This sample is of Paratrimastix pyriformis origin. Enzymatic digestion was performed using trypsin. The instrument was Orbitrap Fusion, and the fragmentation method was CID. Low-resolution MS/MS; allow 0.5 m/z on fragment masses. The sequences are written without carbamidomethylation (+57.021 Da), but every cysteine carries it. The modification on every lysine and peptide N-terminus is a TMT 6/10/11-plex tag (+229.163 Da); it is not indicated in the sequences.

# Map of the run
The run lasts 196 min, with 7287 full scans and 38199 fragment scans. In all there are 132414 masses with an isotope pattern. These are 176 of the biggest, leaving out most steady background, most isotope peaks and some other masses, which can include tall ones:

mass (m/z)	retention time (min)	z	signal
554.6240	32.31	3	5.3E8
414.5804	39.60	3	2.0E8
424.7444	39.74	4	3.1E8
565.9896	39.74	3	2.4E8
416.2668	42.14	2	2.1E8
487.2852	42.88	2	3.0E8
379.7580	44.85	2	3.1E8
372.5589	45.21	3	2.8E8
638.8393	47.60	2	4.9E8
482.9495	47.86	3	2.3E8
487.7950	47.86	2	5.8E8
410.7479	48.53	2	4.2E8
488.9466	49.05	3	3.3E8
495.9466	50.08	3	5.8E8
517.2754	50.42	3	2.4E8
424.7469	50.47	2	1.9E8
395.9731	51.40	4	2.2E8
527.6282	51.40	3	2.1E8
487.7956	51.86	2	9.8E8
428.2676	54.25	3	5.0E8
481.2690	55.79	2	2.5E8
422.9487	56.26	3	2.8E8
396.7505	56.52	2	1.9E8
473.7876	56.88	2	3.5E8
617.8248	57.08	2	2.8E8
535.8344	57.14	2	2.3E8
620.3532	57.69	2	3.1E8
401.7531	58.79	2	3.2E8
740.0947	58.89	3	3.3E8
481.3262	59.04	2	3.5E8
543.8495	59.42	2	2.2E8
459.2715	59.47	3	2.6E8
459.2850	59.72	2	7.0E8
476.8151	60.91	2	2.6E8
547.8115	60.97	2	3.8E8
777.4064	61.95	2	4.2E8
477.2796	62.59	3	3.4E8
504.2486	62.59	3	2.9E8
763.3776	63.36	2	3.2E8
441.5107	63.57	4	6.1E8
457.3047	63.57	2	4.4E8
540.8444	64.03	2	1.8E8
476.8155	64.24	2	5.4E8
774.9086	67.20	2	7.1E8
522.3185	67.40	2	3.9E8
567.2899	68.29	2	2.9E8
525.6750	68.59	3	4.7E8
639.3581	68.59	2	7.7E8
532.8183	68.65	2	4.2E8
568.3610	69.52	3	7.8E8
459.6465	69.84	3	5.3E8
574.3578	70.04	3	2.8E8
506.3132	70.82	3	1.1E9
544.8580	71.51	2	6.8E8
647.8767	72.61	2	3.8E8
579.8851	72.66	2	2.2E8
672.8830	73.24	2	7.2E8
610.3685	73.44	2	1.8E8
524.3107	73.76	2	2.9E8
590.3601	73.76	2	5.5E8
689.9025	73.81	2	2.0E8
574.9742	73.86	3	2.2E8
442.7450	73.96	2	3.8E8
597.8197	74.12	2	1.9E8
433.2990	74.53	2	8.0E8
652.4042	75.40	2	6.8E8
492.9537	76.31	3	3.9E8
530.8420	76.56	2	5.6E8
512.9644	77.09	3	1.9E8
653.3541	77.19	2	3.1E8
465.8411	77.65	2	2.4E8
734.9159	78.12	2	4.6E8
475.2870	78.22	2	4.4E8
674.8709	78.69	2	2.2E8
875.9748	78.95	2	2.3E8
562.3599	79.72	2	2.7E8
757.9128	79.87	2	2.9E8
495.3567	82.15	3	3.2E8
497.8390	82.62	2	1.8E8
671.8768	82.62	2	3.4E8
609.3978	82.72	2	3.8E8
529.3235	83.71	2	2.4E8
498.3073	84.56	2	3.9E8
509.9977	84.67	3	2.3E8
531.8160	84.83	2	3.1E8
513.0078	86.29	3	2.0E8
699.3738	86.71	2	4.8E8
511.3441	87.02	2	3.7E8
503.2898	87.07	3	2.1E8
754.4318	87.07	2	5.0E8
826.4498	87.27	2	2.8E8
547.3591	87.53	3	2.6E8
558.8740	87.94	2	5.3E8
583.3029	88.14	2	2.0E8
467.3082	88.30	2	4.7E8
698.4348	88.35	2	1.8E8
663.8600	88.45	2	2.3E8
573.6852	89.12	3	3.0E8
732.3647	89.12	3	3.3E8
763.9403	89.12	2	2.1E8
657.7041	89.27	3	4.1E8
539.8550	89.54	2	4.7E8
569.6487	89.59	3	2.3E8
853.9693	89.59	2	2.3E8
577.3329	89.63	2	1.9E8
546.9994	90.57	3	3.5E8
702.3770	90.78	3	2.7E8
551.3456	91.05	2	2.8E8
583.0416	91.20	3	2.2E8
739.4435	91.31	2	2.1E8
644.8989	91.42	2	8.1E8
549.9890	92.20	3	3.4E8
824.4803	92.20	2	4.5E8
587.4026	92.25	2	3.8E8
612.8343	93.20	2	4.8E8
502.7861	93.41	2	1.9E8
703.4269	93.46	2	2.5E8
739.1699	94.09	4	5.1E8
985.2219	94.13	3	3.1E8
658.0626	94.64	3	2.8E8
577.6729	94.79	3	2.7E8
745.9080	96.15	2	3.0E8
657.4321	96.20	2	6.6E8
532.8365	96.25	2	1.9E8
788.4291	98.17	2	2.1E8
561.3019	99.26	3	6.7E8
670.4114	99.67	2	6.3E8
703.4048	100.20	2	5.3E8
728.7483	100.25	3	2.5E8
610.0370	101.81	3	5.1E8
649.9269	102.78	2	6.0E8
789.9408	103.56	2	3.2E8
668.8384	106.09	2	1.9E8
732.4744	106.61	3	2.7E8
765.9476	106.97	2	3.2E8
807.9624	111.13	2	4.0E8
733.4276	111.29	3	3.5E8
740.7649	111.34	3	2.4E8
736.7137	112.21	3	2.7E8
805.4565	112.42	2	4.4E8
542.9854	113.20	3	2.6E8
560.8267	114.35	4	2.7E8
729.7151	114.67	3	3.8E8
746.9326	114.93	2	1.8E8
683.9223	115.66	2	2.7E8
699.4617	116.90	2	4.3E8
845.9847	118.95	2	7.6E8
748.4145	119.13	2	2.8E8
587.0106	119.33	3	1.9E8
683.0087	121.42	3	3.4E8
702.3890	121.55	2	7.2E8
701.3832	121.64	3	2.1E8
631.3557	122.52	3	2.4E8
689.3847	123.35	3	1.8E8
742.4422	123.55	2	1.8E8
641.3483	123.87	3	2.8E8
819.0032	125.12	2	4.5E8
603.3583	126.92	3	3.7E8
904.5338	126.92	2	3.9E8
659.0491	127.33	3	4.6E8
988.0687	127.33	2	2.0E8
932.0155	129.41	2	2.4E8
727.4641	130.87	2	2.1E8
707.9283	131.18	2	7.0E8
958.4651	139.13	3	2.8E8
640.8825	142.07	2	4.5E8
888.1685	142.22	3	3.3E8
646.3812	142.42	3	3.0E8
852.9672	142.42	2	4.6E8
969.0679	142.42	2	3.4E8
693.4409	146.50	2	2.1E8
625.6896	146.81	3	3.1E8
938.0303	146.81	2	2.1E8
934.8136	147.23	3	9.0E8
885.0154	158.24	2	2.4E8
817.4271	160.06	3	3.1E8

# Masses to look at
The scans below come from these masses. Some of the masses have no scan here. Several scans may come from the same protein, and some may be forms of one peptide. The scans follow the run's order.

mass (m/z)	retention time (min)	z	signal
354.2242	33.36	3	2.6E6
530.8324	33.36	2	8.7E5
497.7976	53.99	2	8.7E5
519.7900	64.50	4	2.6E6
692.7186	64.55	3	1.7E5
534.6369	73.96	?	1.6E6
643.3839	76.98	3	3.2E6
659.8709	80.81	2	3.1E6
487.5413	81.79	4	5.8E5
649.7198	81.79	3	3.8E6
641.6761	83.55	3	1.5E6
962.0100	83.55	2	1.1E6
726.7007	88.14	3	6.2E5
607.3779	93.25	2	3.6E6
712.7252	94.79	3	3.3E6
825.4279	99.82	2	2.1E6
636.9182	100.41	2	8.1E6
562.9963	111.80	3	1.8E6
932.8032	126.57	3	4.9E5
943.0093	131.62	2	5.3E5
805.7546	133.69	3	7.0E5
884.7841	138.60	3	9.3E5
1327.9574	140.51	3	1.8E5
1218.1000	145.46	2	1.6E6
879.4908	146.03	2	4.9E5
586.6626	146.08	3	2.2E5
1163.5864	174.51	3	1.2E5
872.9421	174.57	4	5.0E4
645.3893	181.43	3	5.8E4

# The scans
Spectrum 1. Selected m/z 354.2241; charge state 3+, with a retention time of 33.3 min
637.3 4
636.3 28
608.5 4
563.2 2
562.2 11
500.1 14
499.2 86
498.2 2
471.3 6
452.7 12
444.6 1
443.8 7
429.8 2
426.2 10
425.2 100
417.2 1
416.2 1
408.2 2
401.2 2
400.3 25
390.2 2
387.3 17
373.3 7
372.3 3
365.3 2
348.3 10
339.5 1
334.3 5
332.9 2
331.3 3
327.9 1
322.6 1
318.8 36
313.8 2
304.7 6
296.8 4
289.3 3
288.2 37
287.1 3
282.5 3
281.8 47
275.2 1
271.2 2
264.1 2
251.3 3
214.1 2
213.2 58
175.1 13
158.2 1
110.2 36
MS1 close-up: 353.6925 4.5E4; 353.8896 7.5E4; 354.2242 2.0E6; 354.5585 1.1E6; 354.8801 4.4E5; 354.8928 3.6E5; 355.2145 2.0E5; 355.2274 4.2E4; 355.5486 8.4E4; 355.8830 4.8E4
Peak annotations: 175.1 = y1 +R | 288.2 = y2 +L | 425.2 = y3 +H | 213.2 = y3^2 | 562.2 = y4 +H | 281.8 = y4^2 | 331.3 = y5^2 +V | 287.1 = b1 +G | 400.3 = b2 +L | 499.2 = b3 +V | 636.3 = b4 +H | 318.8 = b4^2 | 387.3 = b5^2 +H | 443.8 = b6^2 +L | 408.2 = y3-NH3 | 372.3 = a2 | 471.3 = a3 | 348.3 = precursor-H2O^3 | 110.2 = imm H | 401.2 = b2+i | 426.2 = y3+i | 500.1 = b3+i | 563.2 = y4+i | 637.3 = b4+i
Interpretation: GLVHHLR (confidence 99%)

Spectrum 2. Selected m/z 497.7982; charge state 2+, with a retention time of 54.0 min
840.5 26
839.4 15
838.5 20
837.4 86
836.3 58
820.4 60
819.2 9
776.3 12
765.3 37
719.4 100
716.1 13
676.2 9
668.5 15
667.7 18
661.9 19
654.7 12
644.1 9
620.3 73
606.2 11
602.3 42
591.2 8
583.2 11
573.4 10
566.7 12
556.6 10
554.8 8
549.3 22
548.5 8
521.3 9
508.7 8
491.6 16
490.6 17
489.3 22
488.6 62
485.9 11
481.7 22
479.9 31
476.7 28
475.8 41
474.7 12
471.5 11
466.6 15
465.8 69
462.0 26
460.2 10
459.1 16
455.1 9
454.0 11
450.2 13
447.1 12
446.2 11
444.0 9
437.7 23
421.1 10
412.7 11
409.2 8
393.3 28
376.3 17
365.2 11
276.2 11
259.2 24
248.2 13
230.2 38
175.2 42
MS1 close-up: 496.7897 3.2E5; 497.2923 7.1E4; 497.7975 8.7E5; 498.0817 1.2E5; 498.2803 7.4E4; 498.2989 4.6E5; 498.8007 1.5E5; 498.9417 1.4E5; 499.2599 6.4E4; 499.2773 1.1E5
Peak annotations: 175.2 = y1 +R | 276.2 = y2 +T | 446.2 = y4 +AV | 602.3 = y6 +GV | 393.3 = b1 +Y | 450.2 = b2 +G | 549.3 = b3 +V | 620.3 = b4 +A | 719.4 = b5 +V | 820.4 = b6 +T | 365.2 = a1 | 521.3 = a3 | 488.6 = precursor-H2O^2
Interpretation: YGVAVTR (confidence 70%)

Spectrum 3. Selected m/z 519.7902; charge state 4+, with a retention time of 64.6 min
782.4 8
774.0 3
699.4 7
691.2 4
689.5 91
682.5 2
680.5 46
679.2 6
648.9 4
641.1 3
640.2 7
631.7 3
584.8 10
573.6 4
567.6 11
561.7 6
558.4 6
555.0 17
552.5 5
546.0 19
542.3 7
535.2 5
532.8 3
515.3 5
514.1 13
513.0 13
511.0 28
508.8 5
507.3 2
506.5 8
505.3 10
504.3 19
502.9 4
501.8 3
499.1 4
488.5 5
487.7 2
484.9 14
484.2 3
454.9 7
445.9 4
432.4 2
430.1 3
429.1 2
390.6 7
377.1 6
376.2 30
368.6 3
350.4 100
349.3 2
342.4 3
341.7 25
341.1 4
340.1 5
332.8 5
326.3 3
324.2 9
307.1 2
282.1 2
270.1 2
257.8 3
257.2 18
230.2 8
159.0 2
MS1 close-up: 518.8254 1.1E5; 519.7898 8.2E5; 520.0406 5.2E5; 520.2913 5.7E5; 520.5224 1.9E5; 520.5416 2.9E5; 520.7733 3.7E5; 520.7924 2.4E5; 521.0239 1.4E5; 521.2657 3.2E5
Peak annotations: 376.2 = y1 +K | 257.2 = y2^2 +H | 350.4 = y3^2 +W | 484.9 = y6^2 +PGD | 584.8 = y8^2 +VT | 648.9 = y9^2 +Q | 542.3 = b3 +QAI | 504.3 = b7^2 | 555.0 = b8^2 +T | 689.5 = b11^2 +PGD | 546.0 = b8-H2O^2 | 680.5 = b11-H2O^2 | 567.6 = b13^3 or y13-H2O^3 | 159.0 = imm W | 377.1 = y1+i
Interpretation: QAIHTQVTPGDWHK (confidence 99%)

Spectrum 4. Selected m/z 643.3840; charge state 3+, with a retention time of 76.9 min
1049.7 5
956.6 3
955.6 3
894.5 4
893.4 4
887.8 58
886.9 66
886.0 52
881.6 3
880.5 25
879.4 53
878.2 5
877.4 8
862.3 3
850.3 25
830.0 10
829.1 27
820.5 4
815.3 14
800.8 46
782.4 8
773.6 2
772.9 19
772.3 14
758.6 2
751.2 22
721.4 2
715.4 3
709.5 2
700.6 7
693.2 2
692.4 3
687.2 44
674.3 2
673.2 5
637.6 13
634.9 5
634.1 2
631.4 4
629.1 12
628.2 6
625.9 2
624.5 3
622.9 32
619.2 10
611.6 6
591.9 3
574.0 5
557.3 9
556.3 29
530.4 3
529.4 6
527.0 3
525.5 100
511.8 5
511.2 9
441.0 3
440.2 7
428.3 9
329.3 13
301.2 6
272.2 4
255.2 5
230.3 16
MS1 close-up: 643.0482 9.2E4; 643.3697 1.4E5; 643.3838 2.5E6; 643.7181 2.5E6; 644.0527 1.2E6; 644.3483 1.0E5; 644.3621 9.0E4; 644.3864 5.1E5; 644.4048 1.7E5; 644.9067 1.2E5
Peak annotations: 272.2 = y2 +PR | 556.3 = y5 +GNL | 782.4 = y7 +PE | 879.4 = y8 +P | 440.2 = y8^2 | 619.2 = y9^2 +K | 700.6 = y10^2 +Y | 751.2 = y11^2 +T | 800.8 = y12^2 +V | 329.3 = b1 +V | 428.3 = b2 +V | 529.4 = b3 +T | 692.4 = b4 +Y | 1049.7 = b5 +K | 525.5 = b5^2 | 574.0 = b6^2 +P | 622.9 = b7^2 +P | 687.2 = b8^2 +E | 715.4 = b9^2 +G | 772.9 = b10^2 +N | 829.1 = b11^2 +L | 511.2 = b3-H2O | 301.2 = a1 | 637.6 = precursor-H2O^3 | 557.3 = y5+i | 880.5 = y8+i
Interpretation: VVTYKPPEGNLPR (confidence 99%)

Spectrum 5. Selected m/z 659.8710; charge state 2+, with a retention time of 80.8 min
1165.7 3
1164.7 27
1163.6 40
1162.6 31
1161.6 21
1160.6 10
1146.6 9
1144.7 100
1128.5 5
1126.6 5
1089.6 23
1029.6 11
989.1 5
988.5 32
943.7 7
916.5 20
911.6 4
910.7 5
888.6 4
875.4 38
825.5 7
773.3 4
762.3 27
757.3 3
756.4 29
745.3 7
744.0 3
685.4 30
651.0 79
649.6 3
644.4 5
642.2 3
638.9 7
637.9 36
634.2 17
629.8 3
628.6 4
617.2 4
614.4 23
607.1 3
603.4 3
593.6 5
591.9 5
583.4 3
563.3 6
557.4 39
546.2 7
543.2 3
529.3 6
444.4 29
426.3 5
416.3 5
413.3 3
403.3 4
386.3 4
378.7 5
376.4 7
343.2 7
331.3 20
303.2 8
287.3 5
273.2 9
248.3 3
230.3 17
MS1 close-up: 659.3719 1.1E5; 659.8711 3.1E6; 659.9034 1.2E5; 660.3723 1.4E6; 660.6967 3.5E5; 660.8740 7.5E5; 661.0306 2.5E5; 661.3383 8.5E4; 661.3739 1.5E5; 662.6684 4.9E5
Peak annotations: 403.3 = y3 +IDR | 563.3 = y4 +C | 634.2 = y5 +A | 762.3 = y6 +Q | 875.4 = y7 +I | 988.5 = y8 +L | 331.3 = b1 +T | 444.4 = b2 +L | 557.4 = b3 +I | 685.4 = b4 +Q | 756.4 = b5 +A | 916.5 = b6 +C | 1029.6 = b7 +I | 1144.7 = b8 +D | 546.2 = y4-NH3 | 617.2 = y5-NH3 | 745.3 = y6-NH3 | 426.3 = b2-H2O | 1126.6 = b8-H2O | 303.2 = a1 | 416.3 = a2 | 273.2 = y2-NH3 or y4-H2O^2 | 651.0 = precursor-H2O^2 | 757.3 = b5+i
Interpretation: TLIQACIDR (confidence 99%)

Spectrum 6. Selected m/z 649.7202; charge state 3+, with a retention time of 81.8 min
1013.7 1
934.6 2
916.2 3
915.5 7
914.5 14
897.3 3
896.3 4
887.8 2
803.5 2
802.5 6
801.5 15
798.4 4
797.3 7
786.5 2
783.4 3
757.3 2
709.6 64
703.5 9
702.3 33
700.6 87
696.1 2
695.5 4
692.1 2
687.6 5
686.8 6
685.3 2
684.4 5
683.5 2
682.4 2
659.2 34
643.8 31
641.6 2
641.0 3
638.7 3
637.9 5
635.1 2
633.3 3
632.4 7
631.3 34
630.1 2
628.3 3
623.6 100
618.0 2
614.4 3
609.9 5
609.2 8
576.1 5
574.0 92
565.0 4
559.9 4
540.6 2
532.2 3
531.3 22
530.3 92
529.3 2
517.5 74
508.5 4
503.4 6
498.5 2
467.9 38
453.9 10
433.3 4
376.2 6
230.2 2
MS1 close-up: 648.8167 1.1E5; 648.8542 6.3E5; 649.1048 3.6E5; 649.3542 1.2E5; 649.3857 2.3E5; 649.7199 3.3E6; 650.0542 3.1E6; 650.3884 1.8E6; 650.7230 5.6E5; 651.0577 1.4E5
Peak annotations: 376.2 = y1 +K | 433.3 = y2 +G | 530.3 = y3 +P | 631.3 = y4 +T | 702.3 = y5 +A | 801.5 = y6 +V | 914.5 = y7 +L | 1013.7 = y8 +V | 682.4 = b5 | 797.3 = b6 +D | 934.6 = b7 +H | 467.9 = b7^2 | 517.5 = b8^2 +V | 574.0 = b9^2 +L | 623.6 = b10^2 +V | 659.2 = b11^2 +A | 709.6 = b12^2 +T | 684.4 = y5-H2O | 783.4 = y6-H2O | 700.6 = b12-H2O^2 | 643.8 = precursor-H2O^3 | 531.3 = y3+i | 632.4 = y4+i | 685.3 = y5-H2O+i | 703.5 = y5+i | 798.4 = b6+i | 802.5 = y6+i | 915.5 = y7+i
Interpretation: AGPINDHVLVATPGK (confidence 99%)

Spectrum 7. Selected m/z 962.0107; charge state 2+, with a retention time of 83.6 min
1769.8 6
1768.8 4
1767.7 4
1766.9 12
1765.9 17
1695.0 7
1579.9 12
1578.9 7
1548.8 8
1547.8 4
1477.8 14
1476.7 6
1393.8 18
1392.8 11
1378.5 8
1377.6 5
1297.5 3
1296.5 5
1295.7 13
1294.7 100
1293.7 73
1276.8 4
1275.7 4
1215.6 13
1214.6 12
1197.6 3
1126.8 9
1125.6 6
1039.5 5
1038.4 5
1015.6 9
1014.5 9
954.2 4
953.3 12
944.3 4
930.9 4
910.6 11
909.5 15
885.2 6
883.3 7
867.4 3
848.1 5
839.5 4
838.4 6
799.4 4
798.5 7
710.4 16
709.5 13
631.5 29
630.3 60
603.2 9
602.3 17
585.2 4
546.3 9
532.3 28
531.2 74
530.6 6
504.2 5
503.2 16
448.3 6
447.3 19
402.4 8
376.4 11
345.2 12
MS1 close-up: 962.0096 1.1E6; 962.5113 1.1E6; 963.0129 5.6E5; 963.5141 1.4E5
Peak annotations: 376.4 = y1 +K | 447.3 = y2 +A | 546.3 = y3 +V | 709.5 = y4 +Y | 838.4 = y5 +E | 909.5 = y6 +A | 1125.6 = y8 +SE | 1293.7 = y10 +PA | 1392.8 = y11 +V | 1578.9 = y13 +GE | 345.2 = b1 +D | 531.2 = b3 +GE | 630.3 = b4 +V | 798.5 = b6 +PA | 1014.5 = b8 +SE | 1214.6 = b10 +AE | 1377.6 = b11 +Y | 1476.7 = b12 +V | 1547.8 = b13 +A | 1275.7 = y10-H2O | 1276.8 = y10-NH3 | 867.4 = b7-H2O | 1197.6 = b10-NH3 | 503.2 = a3 | 602.3 = a4 | 953.3 = precursor-H2O^2 | 448.3 = y2+i | 532.3 = b3+i | 631.5 = b4+i | 799.4 = b6+i | 910.6 = y6+i
Interpretation: DGEVPASEAEYVAK (confidence 99%)

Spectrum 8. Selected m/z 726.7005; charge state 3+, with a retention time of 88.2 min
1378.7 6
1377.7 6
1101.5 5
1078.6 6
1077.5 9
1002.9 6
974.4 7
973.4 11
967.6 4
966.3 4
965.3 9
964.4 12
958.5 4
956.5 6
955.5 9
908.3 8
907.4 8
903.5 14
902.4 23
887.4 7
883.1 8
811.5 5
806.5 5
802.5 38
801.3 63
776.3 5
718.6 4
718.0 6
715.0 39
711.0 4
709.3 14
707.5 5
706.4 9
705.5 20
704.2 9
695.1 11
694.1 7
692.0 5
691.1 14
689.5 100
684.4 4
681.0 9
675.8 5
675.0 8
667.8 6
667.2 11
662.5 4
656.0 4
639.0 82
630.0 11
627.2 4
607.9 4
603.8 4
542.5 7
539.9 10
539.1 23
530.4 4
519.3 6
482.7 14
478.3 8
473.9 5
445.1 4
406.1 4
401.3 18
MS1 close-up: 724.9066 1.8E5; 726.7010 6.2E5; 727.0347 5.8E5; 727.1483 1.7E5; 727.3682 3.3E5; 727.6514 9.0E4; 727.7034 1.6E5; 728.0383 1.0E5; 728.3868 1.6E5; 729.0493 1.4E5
Peak annotations: 406.1 = y3 +CAR | 519.3 = y4 +L | 704.2 = y6 +GQ | 801.3 = y7 +P | 401.3 = y7^2 | 902.4 = y8 +T | 973.4 = y9 +A | 1101.5 = y10 +Q | 607.9 = y11^2 +L | 776.3 = b6 | 907.4 = b7 +M | 964.4 = b8 +G | 482.7 = b8^2 | 1077.5 = b9 +L | 539.1 = b9^2 | 639.0 = b11^2 +QA | 1377.7 = b12 +T | 689.5 = b12^2 | 478.3 = y9-H2O^2 | 627.2 = y12-H2O^2 | 630.0 = b11-H2O^2 | 802.5 = y7+i | 903.5 = y8+i | 965.3 = b8+i | 974.4 = y9+i | 1078.6 = b9+i | 1378.7 = b12+i
Interpretation: TTADGTMGLQATPGQLCAR (confidence 99%)

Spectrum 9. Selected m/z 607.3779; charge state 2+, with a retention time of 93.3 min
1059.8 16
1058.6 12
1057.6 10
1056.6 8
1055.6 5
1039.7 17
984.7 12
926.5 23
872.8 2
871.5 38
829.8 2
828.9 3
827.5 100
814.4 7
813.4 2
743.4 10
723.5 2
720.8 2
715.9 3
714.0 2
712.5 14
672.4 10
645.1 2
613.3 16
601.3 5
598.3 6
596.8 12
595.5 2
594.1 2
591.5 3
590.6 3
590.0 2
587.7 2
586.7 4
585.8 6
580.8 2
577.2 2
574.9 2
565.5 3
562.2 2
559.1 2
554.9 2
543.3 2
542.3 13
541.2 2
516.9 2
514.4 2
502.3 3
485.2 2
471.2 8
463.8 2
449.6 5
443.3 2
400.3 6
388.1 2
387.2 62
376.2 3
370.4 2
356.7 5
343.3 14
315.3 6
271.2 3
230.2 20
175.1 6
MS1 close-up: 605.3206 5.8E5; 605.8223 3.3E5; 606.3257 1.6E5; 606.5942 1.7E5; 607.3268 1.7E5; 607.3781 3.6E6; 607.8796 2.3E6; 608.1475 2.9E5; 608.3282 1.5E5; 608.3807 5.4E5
Peak annotations: 175.1 = y1 +R | 387.2 = y3 +VI | 502.3 = y4 +D | 601.3 = y5 +V | 672.4 = y6 +A | 743.4 = y7 +A | 814.4 = y8 +A | 871.5 = y9 +G | 343.3 = b1 +L | 400.3 = b2 +G | 471.2 = b3 +A | 542.3 = b4 +A | 613.3 = b5 +A | 712.5 = b6 +V | 827.5 = b7 +D | 926.5 = b8 +V | 1039.7 = b9 +I | 271.2 = y2-NH3 | 485.2 = y4-NH3 | 315.3 = a1 | 443.3 = a3 | 598.3 = precursor-H2O^2 | 388.1 = y3+i | 543.3 = b4+i
Interpretation: LGAAAVDVIR (confidence 99%)

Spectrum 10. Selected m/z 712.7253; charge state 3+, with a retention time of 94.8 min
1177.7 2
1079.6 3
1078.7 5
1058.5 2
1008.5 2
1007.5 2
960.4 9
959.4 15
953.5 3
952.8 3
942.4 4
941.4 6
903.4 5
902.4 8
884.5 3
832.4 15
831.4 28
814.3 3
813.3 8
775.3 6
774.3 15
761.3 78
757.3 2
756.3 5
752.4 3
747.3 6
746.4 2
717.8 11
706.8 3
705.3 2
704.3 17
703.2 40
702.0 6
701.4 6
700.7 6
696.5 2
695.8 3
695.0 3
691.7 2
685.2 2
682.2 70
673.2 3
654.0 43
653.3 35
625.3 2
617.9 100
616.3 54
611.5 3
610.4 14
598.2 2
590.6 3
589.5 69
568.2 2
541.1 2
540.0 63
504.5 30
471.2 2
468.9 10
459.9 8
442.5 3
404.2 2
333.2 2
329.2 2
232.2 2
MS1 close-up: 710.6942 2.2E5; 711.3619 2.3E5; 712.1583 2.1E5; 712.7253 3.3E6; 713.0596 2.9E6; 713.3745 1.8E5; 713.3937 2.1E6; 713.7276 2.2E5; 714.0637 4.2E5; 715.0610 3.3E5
Peak annotations: 333.2 = y3 +TGR | 404.2 = y4 +A | 616.3 = y6 +PD | 703.2 = y7 +S | 774.3 = y8 +A | 831.4 = y9 +G | 902.4 = y10 +A | 959.4 = y11 +G | 1058.5 = y12 +V | 329.2 = b1 +V | 610.4 = b4 +LPA | 468.9 = b8^2 | 1007.5 = b9 +A | 504.5 = b9^2 | 1078.7 = b10 +A | 540.0 = b10^2 | 1177.7 = b11 +V | 589.5 = b11^2 | 617.9 = b12^2 +G | 653.3 = b13^2 +A | 682.2 = b14^2 +G | 717.8 = b15^2 +A | 761.3 = b16^2 +S | 756.3 = y8-H2O | 813.3 = y9-H2O | 941.4 = y11-H2O | 471.2 = y11-H2O^2 | 746.4 = b6-H2O | 611.5 = b4+i | 704.3 = y7+i | 757.3 = y8-H2O+i | 775.3 = y8+i | 832.4 = y9+i | 903.4 = y10+i | 960.4 = y11+i | 1079.6 = b10+i
Interpretation: VLPAPGTAAAVGAGASPDATGR (confidence 99%)

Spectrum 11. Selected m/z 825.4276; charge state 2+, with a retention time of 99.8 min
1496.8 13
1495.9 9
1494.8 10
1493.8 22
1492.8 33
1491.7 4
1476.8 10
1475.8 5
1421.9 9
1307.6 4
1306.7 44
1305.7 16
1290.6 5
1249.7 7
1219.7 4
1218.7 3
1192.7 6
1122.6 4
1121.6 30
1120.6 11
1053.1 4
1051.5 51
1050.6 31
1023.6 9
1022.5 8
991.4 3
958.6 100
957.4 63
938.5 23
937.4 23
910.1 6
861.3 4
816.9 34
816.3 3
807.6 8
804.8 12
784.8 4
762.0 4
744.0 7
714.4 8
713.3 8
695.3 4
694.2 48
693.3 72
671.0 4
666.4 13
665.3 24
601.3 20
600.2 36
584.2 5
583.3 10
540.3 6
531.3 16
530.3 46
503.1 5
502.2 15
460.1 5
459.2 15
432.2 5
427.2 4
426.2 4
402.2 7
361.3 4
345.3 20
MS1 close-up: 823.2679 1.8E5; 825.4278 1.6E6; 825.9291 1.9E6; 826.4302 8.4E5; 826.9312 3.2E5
Peak annotations: 361.3 = y3 +GER | 432.2 = y4 +A | 600.2 = y6 +PA | 713.3 = y7 +L | 957.4 = y9 +PF | 1120.6 = y10 +Y | 1305.7 = y13 +GGA | 345.3 = b1 +D | 402.2 = b2 +G | 459.2 = b3 +G | 530.3 = b4 +A | 693.3 = b5 +Y | 937.4 = b7 +PF | 1050.6 = b8 +L | 1218.7 = b10 +PA | 1475.8 = b13 +AGE | 583.3 = y6-NH3 | 502.2 = a4 | 665.3 = a5 | 1022.5 = a8 | 816.3 = precursor-H2O^2 | 460.1 = b3+i | 531.3 = b4+i
Interpretation: DGGAYPFLPAAGER (confidence 99%)

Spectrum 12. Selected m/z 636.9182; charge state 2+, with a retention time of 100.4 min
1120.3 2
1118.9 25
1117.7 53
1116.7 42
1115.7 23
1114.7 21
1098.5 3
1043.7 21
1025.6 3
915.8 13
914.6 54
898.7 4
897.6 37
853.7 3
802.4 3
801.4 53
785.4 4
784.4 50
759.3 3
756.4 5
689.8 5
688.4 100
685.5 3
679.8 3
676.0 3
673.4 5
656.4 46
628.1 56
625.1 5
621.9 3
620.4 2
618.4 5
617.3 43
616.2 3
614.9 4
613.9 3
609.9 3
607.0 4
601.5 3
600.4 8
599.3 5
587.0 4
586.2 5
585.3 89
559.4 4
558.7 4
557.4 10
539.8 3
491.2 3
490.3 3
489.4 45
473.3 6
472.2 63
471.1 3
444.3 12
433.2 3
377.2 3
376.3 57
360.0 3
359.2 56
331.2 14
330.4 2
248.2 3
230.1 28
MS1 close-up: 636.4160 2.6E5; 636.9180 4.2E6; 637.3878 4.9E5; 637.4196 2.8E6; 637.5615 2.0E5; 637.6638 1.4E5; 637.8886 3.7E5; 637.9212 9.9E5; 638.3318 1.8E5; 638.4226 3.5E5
Peak annotations: 376.3 = y1 +K | 489.4 = y2 +L | 617.3 = y3 +Q | 688.4 = y4 +A | 801.4 = y5 +L | 914.6 = y6 +L | 359.2 = b1 +E | 472.2 = b2 +L | 585.3 = b3 +L | 656.4 = b4 +A | 784.4 = b5 +Q | 897.6 = b6 +L | 599.3 = y3-H2O | 600.4 = y3-NH3 | 331.2 = a1 | 444.3 = a2 | 557.4 = a3 | 756.4 = a5 | 628.1 = precursor-H2O^2 | 360.0 = b1+i | 377.2 = y1+i | 473.3 = b2+i | 490.3 = y2+i | 586.2 = b3+i | 601.5 = y3-NH3+i | 618.4 = y3+i | 785.4 = b5+i | 802.4 = y5+i | 898.7 = b6+i | 915.8 = y6+i
Interpretation: ELLAQLK (confidence 99%)

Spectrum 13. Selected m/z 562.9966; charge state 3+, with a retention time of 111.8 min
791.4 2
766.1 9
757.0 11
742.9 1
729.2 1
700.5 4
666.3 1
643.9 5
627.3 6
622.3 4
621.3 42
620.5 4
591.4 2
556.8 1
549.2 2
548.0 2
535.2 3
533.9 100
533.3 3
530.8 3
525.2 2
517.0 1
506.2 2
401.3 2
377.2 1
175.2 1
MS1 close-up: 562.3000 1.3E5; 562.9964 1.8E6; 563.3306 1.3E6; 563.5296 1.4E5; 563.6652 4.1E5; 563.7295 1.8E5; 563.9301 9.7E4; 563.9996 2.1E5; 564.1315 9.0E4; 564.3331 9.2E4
Peak annotations: 401.3 = y3 +ILR | 627.3 = y5 +PE | 533.9 = y9^2 | 377.2 = b1 +F | 506.2 = b2 +E | 621.3 = b3 +D | 791.4 = b5 +LG | 530.8 = b7^2 +LR | 643.9 = b9^2 +PE | 700.5 = b10^2 +I | 757.0 = b11^2 +L | 622.3 = b3+i
Interpretation: FEDLGLRPEILR (confidence 99%)

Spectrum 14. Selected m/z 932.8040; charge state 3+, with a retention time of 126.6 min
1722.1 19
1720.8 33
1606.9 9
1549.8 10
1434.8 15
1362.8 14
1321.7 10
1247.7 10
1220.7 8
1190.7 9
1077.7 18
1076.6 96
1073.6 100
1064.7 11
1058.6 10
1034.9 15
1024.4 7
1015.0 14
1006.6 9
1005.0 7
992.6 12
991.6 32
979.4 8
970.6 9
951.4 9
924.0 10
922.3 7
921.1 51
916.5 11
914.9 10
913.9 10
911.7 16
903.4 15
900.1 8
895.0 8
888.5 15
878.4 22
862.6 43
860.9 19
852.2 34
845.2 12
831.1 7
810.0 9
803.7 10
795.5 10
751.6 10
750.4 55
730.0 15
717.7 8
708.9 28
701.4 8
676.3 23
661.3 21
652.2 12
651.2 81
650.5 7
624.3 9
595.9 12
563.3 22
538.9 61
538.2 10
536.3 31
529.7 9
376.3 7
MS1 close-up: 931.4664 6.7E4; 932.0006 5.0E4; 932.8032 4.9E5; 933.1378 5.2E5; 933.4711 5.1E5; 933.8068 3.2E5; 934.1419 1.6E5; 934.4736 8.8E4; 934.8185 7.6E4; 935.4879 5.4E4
Peak annotations: 376.3 = y1 +K | 536.3 = y2 +C | 651.2 = y3 +D | 750.4 = y4 +V | 878.4 = y5 +Q | 979.4 = y6 +T | 1076.6 = y7 +P | 538.9 = y7^2 | 1190.7 = y8 +N | 595.9 = y8^2 | 1247.7 = y9 +G | 624.3 = y9^2 | 1362.8 = y10 +D | 903.4 = y15^2 | 563.3 = b3 +YAV | 676.3 = b4 +L | 862.6 = b5 +W | 991.6 = b6 +E | 1220.7 = b9 +GGD | 1321.7 = b10 +T | 661.3 = b10^2 | 1434.8 = b11 +L | 717.7 = b11^2 | 1549.8 = b12 +D | 1606.9 = b13 +G | 1720.8 = b14 +N | 860.9 = b14^2 | 1024.4 = b17^2 +PTQ | 1073.6 = b18^2 +V | 1058.6 = y7-H2O | 708.9 = b11-H2O^2 | 852.2 = b14-H2O^2 | 1015.0 = b17-H2O^2 | 1064.7 = b18-H2O^2 | 652.2 = y3+i | 992.6 = b6+i | 1077.7 = y7+i
Interpretation: YAVLWEGGDTLDGNPTQVDCK (confidence 99%)

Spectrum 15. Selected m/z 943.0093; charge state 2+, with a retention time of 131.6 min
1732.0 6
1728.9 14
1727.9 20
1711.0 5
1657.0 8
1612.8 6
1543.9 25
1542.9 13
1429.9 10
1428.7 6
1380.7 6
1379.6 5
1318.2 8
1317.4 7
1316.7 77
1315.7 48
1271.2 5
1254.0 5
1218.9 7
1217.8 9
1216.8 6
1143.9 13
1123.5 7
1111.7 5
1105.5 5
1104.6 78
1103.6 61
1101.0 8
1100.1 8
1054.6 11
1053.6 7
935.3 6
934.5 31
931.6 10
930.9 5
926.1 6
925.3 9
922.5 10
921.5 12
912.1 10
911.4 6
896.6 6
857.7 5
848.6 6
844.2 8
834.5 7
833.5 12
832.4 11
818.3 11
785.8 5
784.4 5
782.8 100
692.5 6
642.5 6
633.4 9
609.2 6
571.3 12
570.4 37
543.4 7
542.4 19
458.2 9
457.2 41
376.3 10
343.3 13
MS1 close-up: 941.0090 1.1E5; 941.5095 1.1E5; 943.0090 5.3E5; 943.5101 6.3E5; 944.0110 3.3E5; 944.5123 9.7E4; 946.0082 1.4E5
Peak annotations: 832.4 = y6 | 1103.6 = y9 +GTI | 1315.7 = y11 +PD | 1428.7 = y12 +L | 1542.9 = y13 +N | 343.3 = b1 +L | 457.2 = b2 +N | 570.4 = b3 +L | 782.8 = b5 +PD | 1053.6 = b8 +GTI | 1216.8 = b9 +Y | 1711.0 = b13 | 542.4 = a3 | 934.5 = precursor-H2O^2 | 458.2 = b2+i | 571.3 = b3+i
Interpretation: LNLPDGTIYYMTVR (confidence 99%)

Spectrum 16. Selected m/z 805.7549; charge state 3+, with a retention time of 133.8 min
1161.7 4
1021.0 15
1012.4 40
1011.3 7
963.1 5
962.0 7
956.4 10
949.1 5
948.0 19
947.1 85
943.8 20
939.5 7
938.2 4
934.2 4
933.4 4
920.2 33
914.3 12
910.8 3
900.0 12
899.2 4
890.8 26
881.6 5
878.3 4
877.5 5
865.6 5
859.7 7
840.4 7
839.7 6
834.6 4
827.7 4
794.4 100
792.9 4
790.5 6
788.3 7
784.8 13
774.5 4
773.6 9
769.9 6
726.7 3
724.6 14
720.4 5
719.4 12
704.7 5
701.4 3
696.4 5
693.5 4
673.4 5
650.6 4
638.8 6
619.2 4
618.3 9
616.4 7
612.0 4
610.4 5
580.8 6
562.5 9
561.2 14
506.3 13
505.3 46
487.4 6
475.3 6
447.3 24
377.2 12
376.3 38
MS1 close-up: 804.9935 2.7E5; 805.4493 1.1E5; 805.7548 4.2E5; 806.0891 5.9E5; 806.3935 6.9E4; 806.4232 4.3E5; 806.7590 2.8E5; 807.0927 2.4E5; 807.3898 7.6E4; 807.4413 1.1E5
Peak annotations: 376.3 = y1 +K | 505.3 = y2 +E | 618.3 = y3 +L | 719.4 = y4 +T | 790.5 = y5 +A | 877.5 = y6 +S | 561.2 = b3 +SML | 580.8 = b8^2 | 696.4 = b10^2 +AC | 769.9 = b11^2 +F | 956.4 = b15^2 | 701.4 = y4-H2O | 947.1 = b15-H2O^2 | 377.2 = y1+i | 506.3 = y2+i | 619.2 = y3+i | 720.4 = y4+i | 878.3 = y6+i
Interpretation: SMLPTCQIACFSATLEK (confidence 90%)

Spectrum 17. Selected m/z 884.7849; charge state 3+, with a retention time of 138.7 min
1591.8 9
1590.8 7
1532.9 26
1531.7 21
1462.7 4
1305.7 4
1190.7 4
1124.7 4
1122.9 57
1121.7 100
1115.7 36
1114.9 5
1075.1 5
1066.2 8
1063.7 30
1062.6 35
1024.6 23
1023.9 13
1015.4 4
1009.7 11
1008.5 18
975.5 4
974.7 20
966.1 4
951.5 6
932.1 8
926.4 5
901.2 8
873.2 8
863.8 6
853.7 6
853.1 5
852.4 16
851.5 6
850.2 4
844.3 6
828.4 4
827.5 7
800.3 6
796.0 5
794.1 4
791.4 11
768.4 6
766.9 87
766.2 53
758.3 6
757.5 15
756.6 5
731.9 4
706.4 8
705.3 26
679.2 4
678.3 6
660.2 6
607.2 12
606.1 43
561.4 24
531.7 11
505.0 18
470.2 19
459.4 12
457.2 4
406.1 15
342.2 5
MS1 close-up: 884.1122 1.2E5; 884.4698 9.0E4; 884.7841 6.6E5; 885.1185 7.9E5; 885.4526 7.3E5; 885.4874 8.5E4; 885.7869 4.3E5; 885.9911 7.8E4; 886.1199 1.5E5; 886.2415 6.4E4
Peak annotations: 406.1 = y3 +CAR | 606.1 = y5 +TV | 705.3 = y6 +V | 852.4 = y7 +F | 1062.6 = y9 +PL | 531.7 = y9^2 | 1190.7 = y10 +Q | 1305.7 = y11 +D | 1531.7 = y13 +PE | 766.9 = y13^2 | 851.5 = y15^2 +GL | 678.3 = b4 | 791.4 = b5 +L | 951.5 = b6 +C | 1008.5 = b7 +G | 1121.7 = b8 +L | 561.4 = b8^2 | 1462.7 = b11 +PED | 731.9 = b11^2 | 1590.8 = b12 +Q | 796.0 = b12^2 | 844.3 = b13^2 +P | 901.2 = b14^2 +L | 974.7 = b15^2 +F | 1023.9 = b16^2 +V | 757.5 = y13-H2O^2 | 660.2 = b4-H2O | 607.2 = y5+i | 706.4 = y6+i | 1063.7 = y9+i
Interpretation: SPYTLCGLPEDQPLFVTVCAR (confidence 99%)

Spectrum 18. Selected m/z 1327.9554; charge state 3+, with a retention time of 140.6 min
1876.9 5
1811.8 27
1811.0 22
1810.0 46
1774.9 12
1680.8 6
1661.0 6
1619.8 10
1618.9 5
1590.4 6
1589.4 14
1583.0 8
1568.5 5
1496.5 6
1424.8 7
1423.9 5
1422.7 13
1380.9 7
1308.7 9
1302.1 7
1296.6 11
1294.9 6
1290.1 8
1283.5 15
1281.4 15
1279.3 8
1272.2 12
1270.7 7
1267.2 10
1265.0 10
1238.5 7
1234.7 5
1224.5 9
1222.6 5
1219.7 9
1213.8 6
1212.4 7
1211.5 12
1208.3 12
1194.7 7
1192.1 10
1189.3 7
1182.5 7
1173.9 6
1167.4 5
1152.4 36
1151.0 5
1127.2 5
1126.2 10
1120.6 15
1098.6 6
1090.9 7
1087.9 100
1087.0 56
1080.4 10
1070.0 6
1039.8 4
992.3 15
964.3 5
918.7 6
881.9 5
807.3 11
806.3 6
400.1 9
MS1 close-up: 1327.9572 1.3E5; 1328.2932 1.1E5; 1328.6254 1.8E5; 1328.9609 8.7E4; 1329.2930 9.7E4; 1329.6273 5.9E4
Peak annotations: 400.1 = y4 | 806.3 = y8 | 1120.6 = y10 +QW | 1422.7 = y13 +ACA | 1618.9 = y15 +PV | 1087.0 = y20^2 | 1208.3 = y22^2 +LE | 1265.0 = y23^2 +L | 1680.8 = b17 | 1810.0 = b18 +E | 1182.5 = b23^2 | 1661.0 = b32^2 | 992.3 = y9 or b9 | 1423.9 = y13+i | 1811.0 = b18+i
Interpretation: AGCGGTTTGSSGGSSLLEPLQTDPVACAQWSGFDPAGR (confidence 90%)

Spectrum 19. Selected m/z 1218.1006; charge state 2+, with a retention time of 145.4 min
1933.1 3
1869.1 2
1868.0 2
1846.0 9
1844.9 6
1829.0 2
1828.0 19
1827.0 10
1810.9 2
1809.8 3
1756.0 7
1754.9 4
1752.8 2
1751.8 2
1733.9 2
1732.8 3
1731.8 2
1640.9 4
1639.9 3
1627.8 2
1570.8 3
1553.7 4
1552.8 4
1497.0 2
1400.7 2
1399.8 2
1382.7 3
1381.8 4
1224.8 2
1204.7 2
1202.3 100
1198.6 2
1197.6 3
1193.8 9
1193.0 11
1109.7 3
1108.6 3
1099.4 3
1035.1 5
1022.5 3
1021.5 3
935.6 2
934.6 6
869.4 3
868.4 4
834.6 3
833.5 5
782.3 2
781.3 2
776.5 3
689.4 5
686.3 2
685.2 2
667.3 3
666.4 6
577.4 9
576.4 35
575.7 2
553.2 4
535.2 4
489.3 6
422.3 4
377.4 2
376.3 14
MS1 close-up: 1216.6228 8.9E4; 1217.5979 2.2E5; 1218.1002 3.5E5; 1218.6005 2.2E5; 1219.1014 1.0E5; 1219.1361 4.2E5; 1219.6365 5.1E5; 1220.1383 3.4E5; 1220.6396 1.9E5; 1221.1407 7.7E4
Peak annotations: nothing assigned
Interpretation: not identified

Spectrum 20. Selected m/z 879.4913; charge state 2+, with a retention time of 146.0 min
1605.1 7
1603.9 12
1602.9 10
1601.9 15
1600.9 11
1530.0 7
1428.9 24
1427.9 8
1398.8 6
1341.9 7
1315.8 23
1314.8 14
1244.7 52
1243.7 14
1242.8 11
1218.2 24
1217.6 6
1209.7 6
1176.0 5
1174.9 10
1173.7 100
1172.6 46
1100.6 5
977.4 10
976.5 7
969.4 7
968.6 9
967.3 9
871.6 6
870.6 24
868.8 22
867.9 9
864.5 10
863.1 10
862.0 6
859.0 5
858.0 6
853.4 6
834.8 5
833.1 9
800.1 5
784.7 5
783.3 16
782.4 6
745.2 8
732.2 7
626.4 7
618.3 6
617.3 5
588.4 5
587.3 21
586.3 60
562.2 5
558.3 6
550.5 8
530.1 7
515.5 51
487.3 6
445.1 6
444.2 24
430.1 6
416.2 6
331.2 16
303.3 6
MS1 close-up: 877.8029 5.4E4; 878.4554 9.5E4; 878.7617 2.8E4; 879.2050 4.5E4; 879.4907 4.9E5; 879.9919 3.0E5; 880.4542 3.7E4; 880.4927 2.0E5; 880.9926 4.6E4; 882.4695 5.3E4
Peak annotations: 976.5 = y8 | 1172.6 = y10 +PV | 1243.7 = y11 +A | 1314.8 = y12 +A | 1427.9 = y13 +L | 331.2 = b1 +T | 444.2 = b2 +L | 515.5 = b3 +A | 586.3 = b4 +A | 782.4 = b6 +PV | 303.3 = a1 | 416.2 = a2 | 487.3 = a3 | 558.3 = a4 | 870.6 = precursor-H2O^2 | 445.1 = b2+i | 587.3 = b4+i
Interpretation: TLAAPVWMAAVGWR (confidence 99%)

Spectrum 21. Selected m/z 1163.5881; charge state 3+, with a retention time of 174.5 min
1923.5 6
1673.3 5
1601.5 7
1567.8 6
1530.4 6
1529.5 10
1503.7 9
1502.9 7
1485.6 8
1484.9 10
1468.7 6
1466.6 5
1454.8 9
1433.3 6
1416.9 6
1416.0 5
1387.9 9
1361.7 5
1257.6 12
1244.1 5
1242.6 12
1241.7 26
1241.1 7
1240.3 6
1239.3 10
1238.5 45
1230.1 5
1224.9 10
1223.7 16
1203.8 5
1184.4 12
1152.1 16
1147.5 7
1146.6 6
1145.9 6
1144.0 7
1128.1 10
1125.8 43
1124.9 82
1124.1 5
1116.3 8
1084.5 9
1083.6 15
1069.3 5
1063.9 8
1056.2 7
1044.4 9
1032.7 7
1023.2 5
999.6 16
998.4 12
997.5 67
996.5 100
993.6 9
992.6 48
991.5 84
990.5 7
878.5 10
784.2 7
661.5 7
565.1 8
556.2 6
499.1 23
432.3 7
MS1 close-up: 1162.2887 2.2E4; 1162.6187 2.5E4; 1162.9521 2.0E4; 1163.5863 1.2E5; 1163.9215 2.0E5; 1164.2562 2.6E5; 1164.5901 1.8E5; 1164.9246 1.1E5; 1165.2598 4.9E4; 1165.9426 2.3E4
Peak annotations: 432.3 = y3 +CPR | 996.5 = y8 | 499.1 = y8^2 | 1083.6 = y9 +S | 1184.4 = y10 +T | 1241.7 = y11 +G | 1454.8 = y13 +NV | 1567.8 = y14 +I | 878.5 = b6 | 991.5 = b7 +I | 1124.9 = b18^2 | 1203.8 = b20^2 +GT | 1529.5 = b26^2 | 1223.7 = y11-H2O | 1238.5 = b21-H2O^2 | 992.6 = b7+i | 997.5 = y8+i | 1084.5 = y9+i | 1224.9 = y11-H2O+i | 1242.6 = y11+i
Interpretation: VTDDFAIPETLDLDFINVGTSPPEQLCPR (confidence 90%)

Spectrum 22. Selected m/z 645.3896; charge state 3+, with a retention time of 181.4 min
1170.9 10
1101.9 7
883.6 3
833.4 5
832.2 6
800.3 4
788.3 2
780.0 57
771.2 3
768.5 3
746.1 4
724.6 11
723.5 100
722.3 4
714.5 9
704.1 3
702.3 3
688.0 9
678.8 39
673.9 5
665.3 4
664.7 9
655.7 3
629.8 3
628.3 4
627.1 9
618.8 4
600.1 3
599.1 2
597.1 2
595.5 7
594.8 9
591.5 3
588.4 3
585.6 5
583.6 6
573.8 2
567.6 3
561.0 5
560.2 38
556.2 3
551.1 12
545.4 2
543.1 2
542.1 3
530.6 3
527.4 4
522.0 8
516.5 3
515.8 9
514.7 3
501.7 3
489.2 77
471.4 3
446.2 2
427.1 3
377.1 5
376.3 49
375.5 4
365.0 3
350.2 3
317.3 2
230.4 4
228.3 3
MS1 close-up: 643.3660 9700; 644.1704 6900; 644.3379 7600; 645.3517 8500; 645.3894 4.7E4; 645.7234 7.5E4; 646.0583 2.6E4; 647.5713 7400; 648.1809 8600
Peak annotations: 376.3 = y1 +K | 489.2 = y2 +L | 560.2 = y3 +A | 527.4 = b3 +LAL | 768.5 = b5 +LQ | 883.6 = b6 +D | 515.8 = b7^2 +F | 551.1 = b8^2 +A | 594.8 = b9^2 +S | 688.0 = b10^2 +W | 723.5 = b11^2 +A | 780.0 = b12^2 +L | 678.8 = b10-H2O^2 | 714.5 = b11-H2O^2 | 377.1 = y1+i
Interpretation: LALLQDFASWALK (confidence 99%)

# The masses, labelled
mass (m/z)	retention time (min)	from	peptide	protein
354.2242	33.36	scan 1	GLVHHLR	Uncharacterized protein (A0ABQ8UB17)
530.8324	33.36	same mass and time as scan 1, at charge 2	GLVHHLR	Uncharacterized protein (A0ABQ8UB17)
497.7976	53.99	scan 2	YGVAVTR (uncertain)	Versican core protein (A0ABQ8UJ07), if the peptide is right
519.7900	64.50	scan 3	QAIHTQVTPGDWHK	Uncharacterized protein (A0ABQ8UB17)
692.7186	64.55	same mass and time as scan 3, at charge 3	QAIHTQVTPGDWHK	Uncharacterized protein (A0ABQ8UB17)
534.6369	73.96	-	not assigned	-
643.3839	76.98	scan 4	VVTYKPPEGNLPR	Uncharacterized protein (A0ABQ8UB17)
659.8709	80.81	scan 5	TLIQACIDR	Uncharacterized protein (A0ABQ8URV3)
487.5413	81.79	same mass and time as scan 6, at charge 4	AGPINDHVLVATPGK	RNA helicase (A0ABQ8UBL3)
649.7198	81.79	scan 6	AGPINDHVLVATPGK	RNA helicase (A0ABQ8UBL3)
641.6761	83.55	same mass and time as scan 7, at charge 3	DGEVPASEAEYVAK	Versican core protein (A0ABQ8UFD5)
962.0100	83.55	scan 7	DGEVPASEAEYVAK	Versican core protein (A0ABQ8UFD5)
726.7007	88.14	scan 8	TTADGTMGLQATPGQLCAR	Versican core protein (A0ABQ8UJ07)
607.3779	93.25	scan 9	LGAAAVDVIR	Uncharacterized protein (A0ABQ8URV3)
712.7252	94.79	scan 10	VLPAPGTAAAVGAGASPDATGR	Versican core protein (A0ABQ8UFD5)
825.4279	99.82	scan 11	DGGAYPFLPAAGER	Versican core protein (A0ABQ8UFD5)
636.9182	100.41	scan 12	ELLAQLK	Uncharacterized protein (A0ABQ8UB17)
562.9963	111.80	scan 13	FEDLGLRPEILR	RNA helicase (A0ABQ8UBL3)
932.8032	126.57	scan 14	YAVLWEGGDTLDGNPTQVDCK	Versican core protein (A0ABQ8UJ07)
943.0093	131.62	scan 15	LNLPDGTIYYMTVR	Versican core protein (A0ABQ8UFD5)
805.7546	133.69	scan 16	SMLPTCQIACFSATLEK	RNA helicase (A0ABQ8UBL3)
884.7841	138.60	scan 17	SPYTLCGLPEDQPLFVTVCAR	Versican core protein (A0ABQ8UFD5)
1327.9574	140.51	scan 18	AGCGGTTTGSSGGSSLLEPLQTDPVACAQWSGFDPAGR	Versican core protein (A0ABQ8UFD5)
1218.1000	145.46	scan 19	not assigned	-
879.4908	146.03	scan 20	TLAAPVWMAAVGWR	Versican core protein (A0ABQ8UFD5)
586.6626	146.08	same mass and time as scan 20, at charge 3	TLAAPVWMAAVGWR	Versican core protein (A0ABQ8UFD5)
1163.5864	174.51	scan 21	VTDDFAIPETLDLDFINVGTSPPEQLCPR	Uncharacterized protein (A0ABQ8UB17)
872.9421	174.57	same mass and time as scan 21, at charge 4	VTDDFAIPETLDLDFINVGTSPPEQLCPR	Uncharacterized protein (A0ABQ8UB17)
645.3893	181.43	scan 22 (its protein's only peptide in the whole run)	LALLQDFASWALK	EGF domain-specific O-linked N-acetylglucosamine transferase (A0ABQ8UJJ5) (rests on one peptide)

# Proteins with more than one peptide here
- Scans 1, 3, 4, 12 and 21: 5 peptides of Uncharacterized protein (PAPYR_9879, A0ABQ8UB17). These scans cover residues 210-238, 278-291, 324-330, 486-498 and 856-862 of its 867 residues.
- Scans 5 and 9: 2 peptides of Uncharacterized protein (PAPYR_3806, A0ABQ8URV3). These scans cover residues 253-262 and 381-389 of its 421 residues.
- Scans 6, 13 and 16: 3 peptides of RNA helicase (PAPYR_8073, A0ABQ8UBL3). These scans cover residues 24-35, 144-158 and 200-216 of its 824 residues.
- Scans 7, 10, 11, 15, 17, 18 and 20: 7 peptides of Versican core protein (PAPYR_8895, A0ABQ8UFD5). These scans cover residues 286-299, 1021-1034, 1165-1178, 1220-1240, 1665-1702, 2264-2277 and 2306-2327 of its 2615 residues.
- Scans 8 and 14: 2 peptides of Versican core protein (PAPYR_7344, A0ABQ8UJ07). These scans cover residues 91-111 and 2119-2137 of its 2744 residues. Scan 2 may belong here too.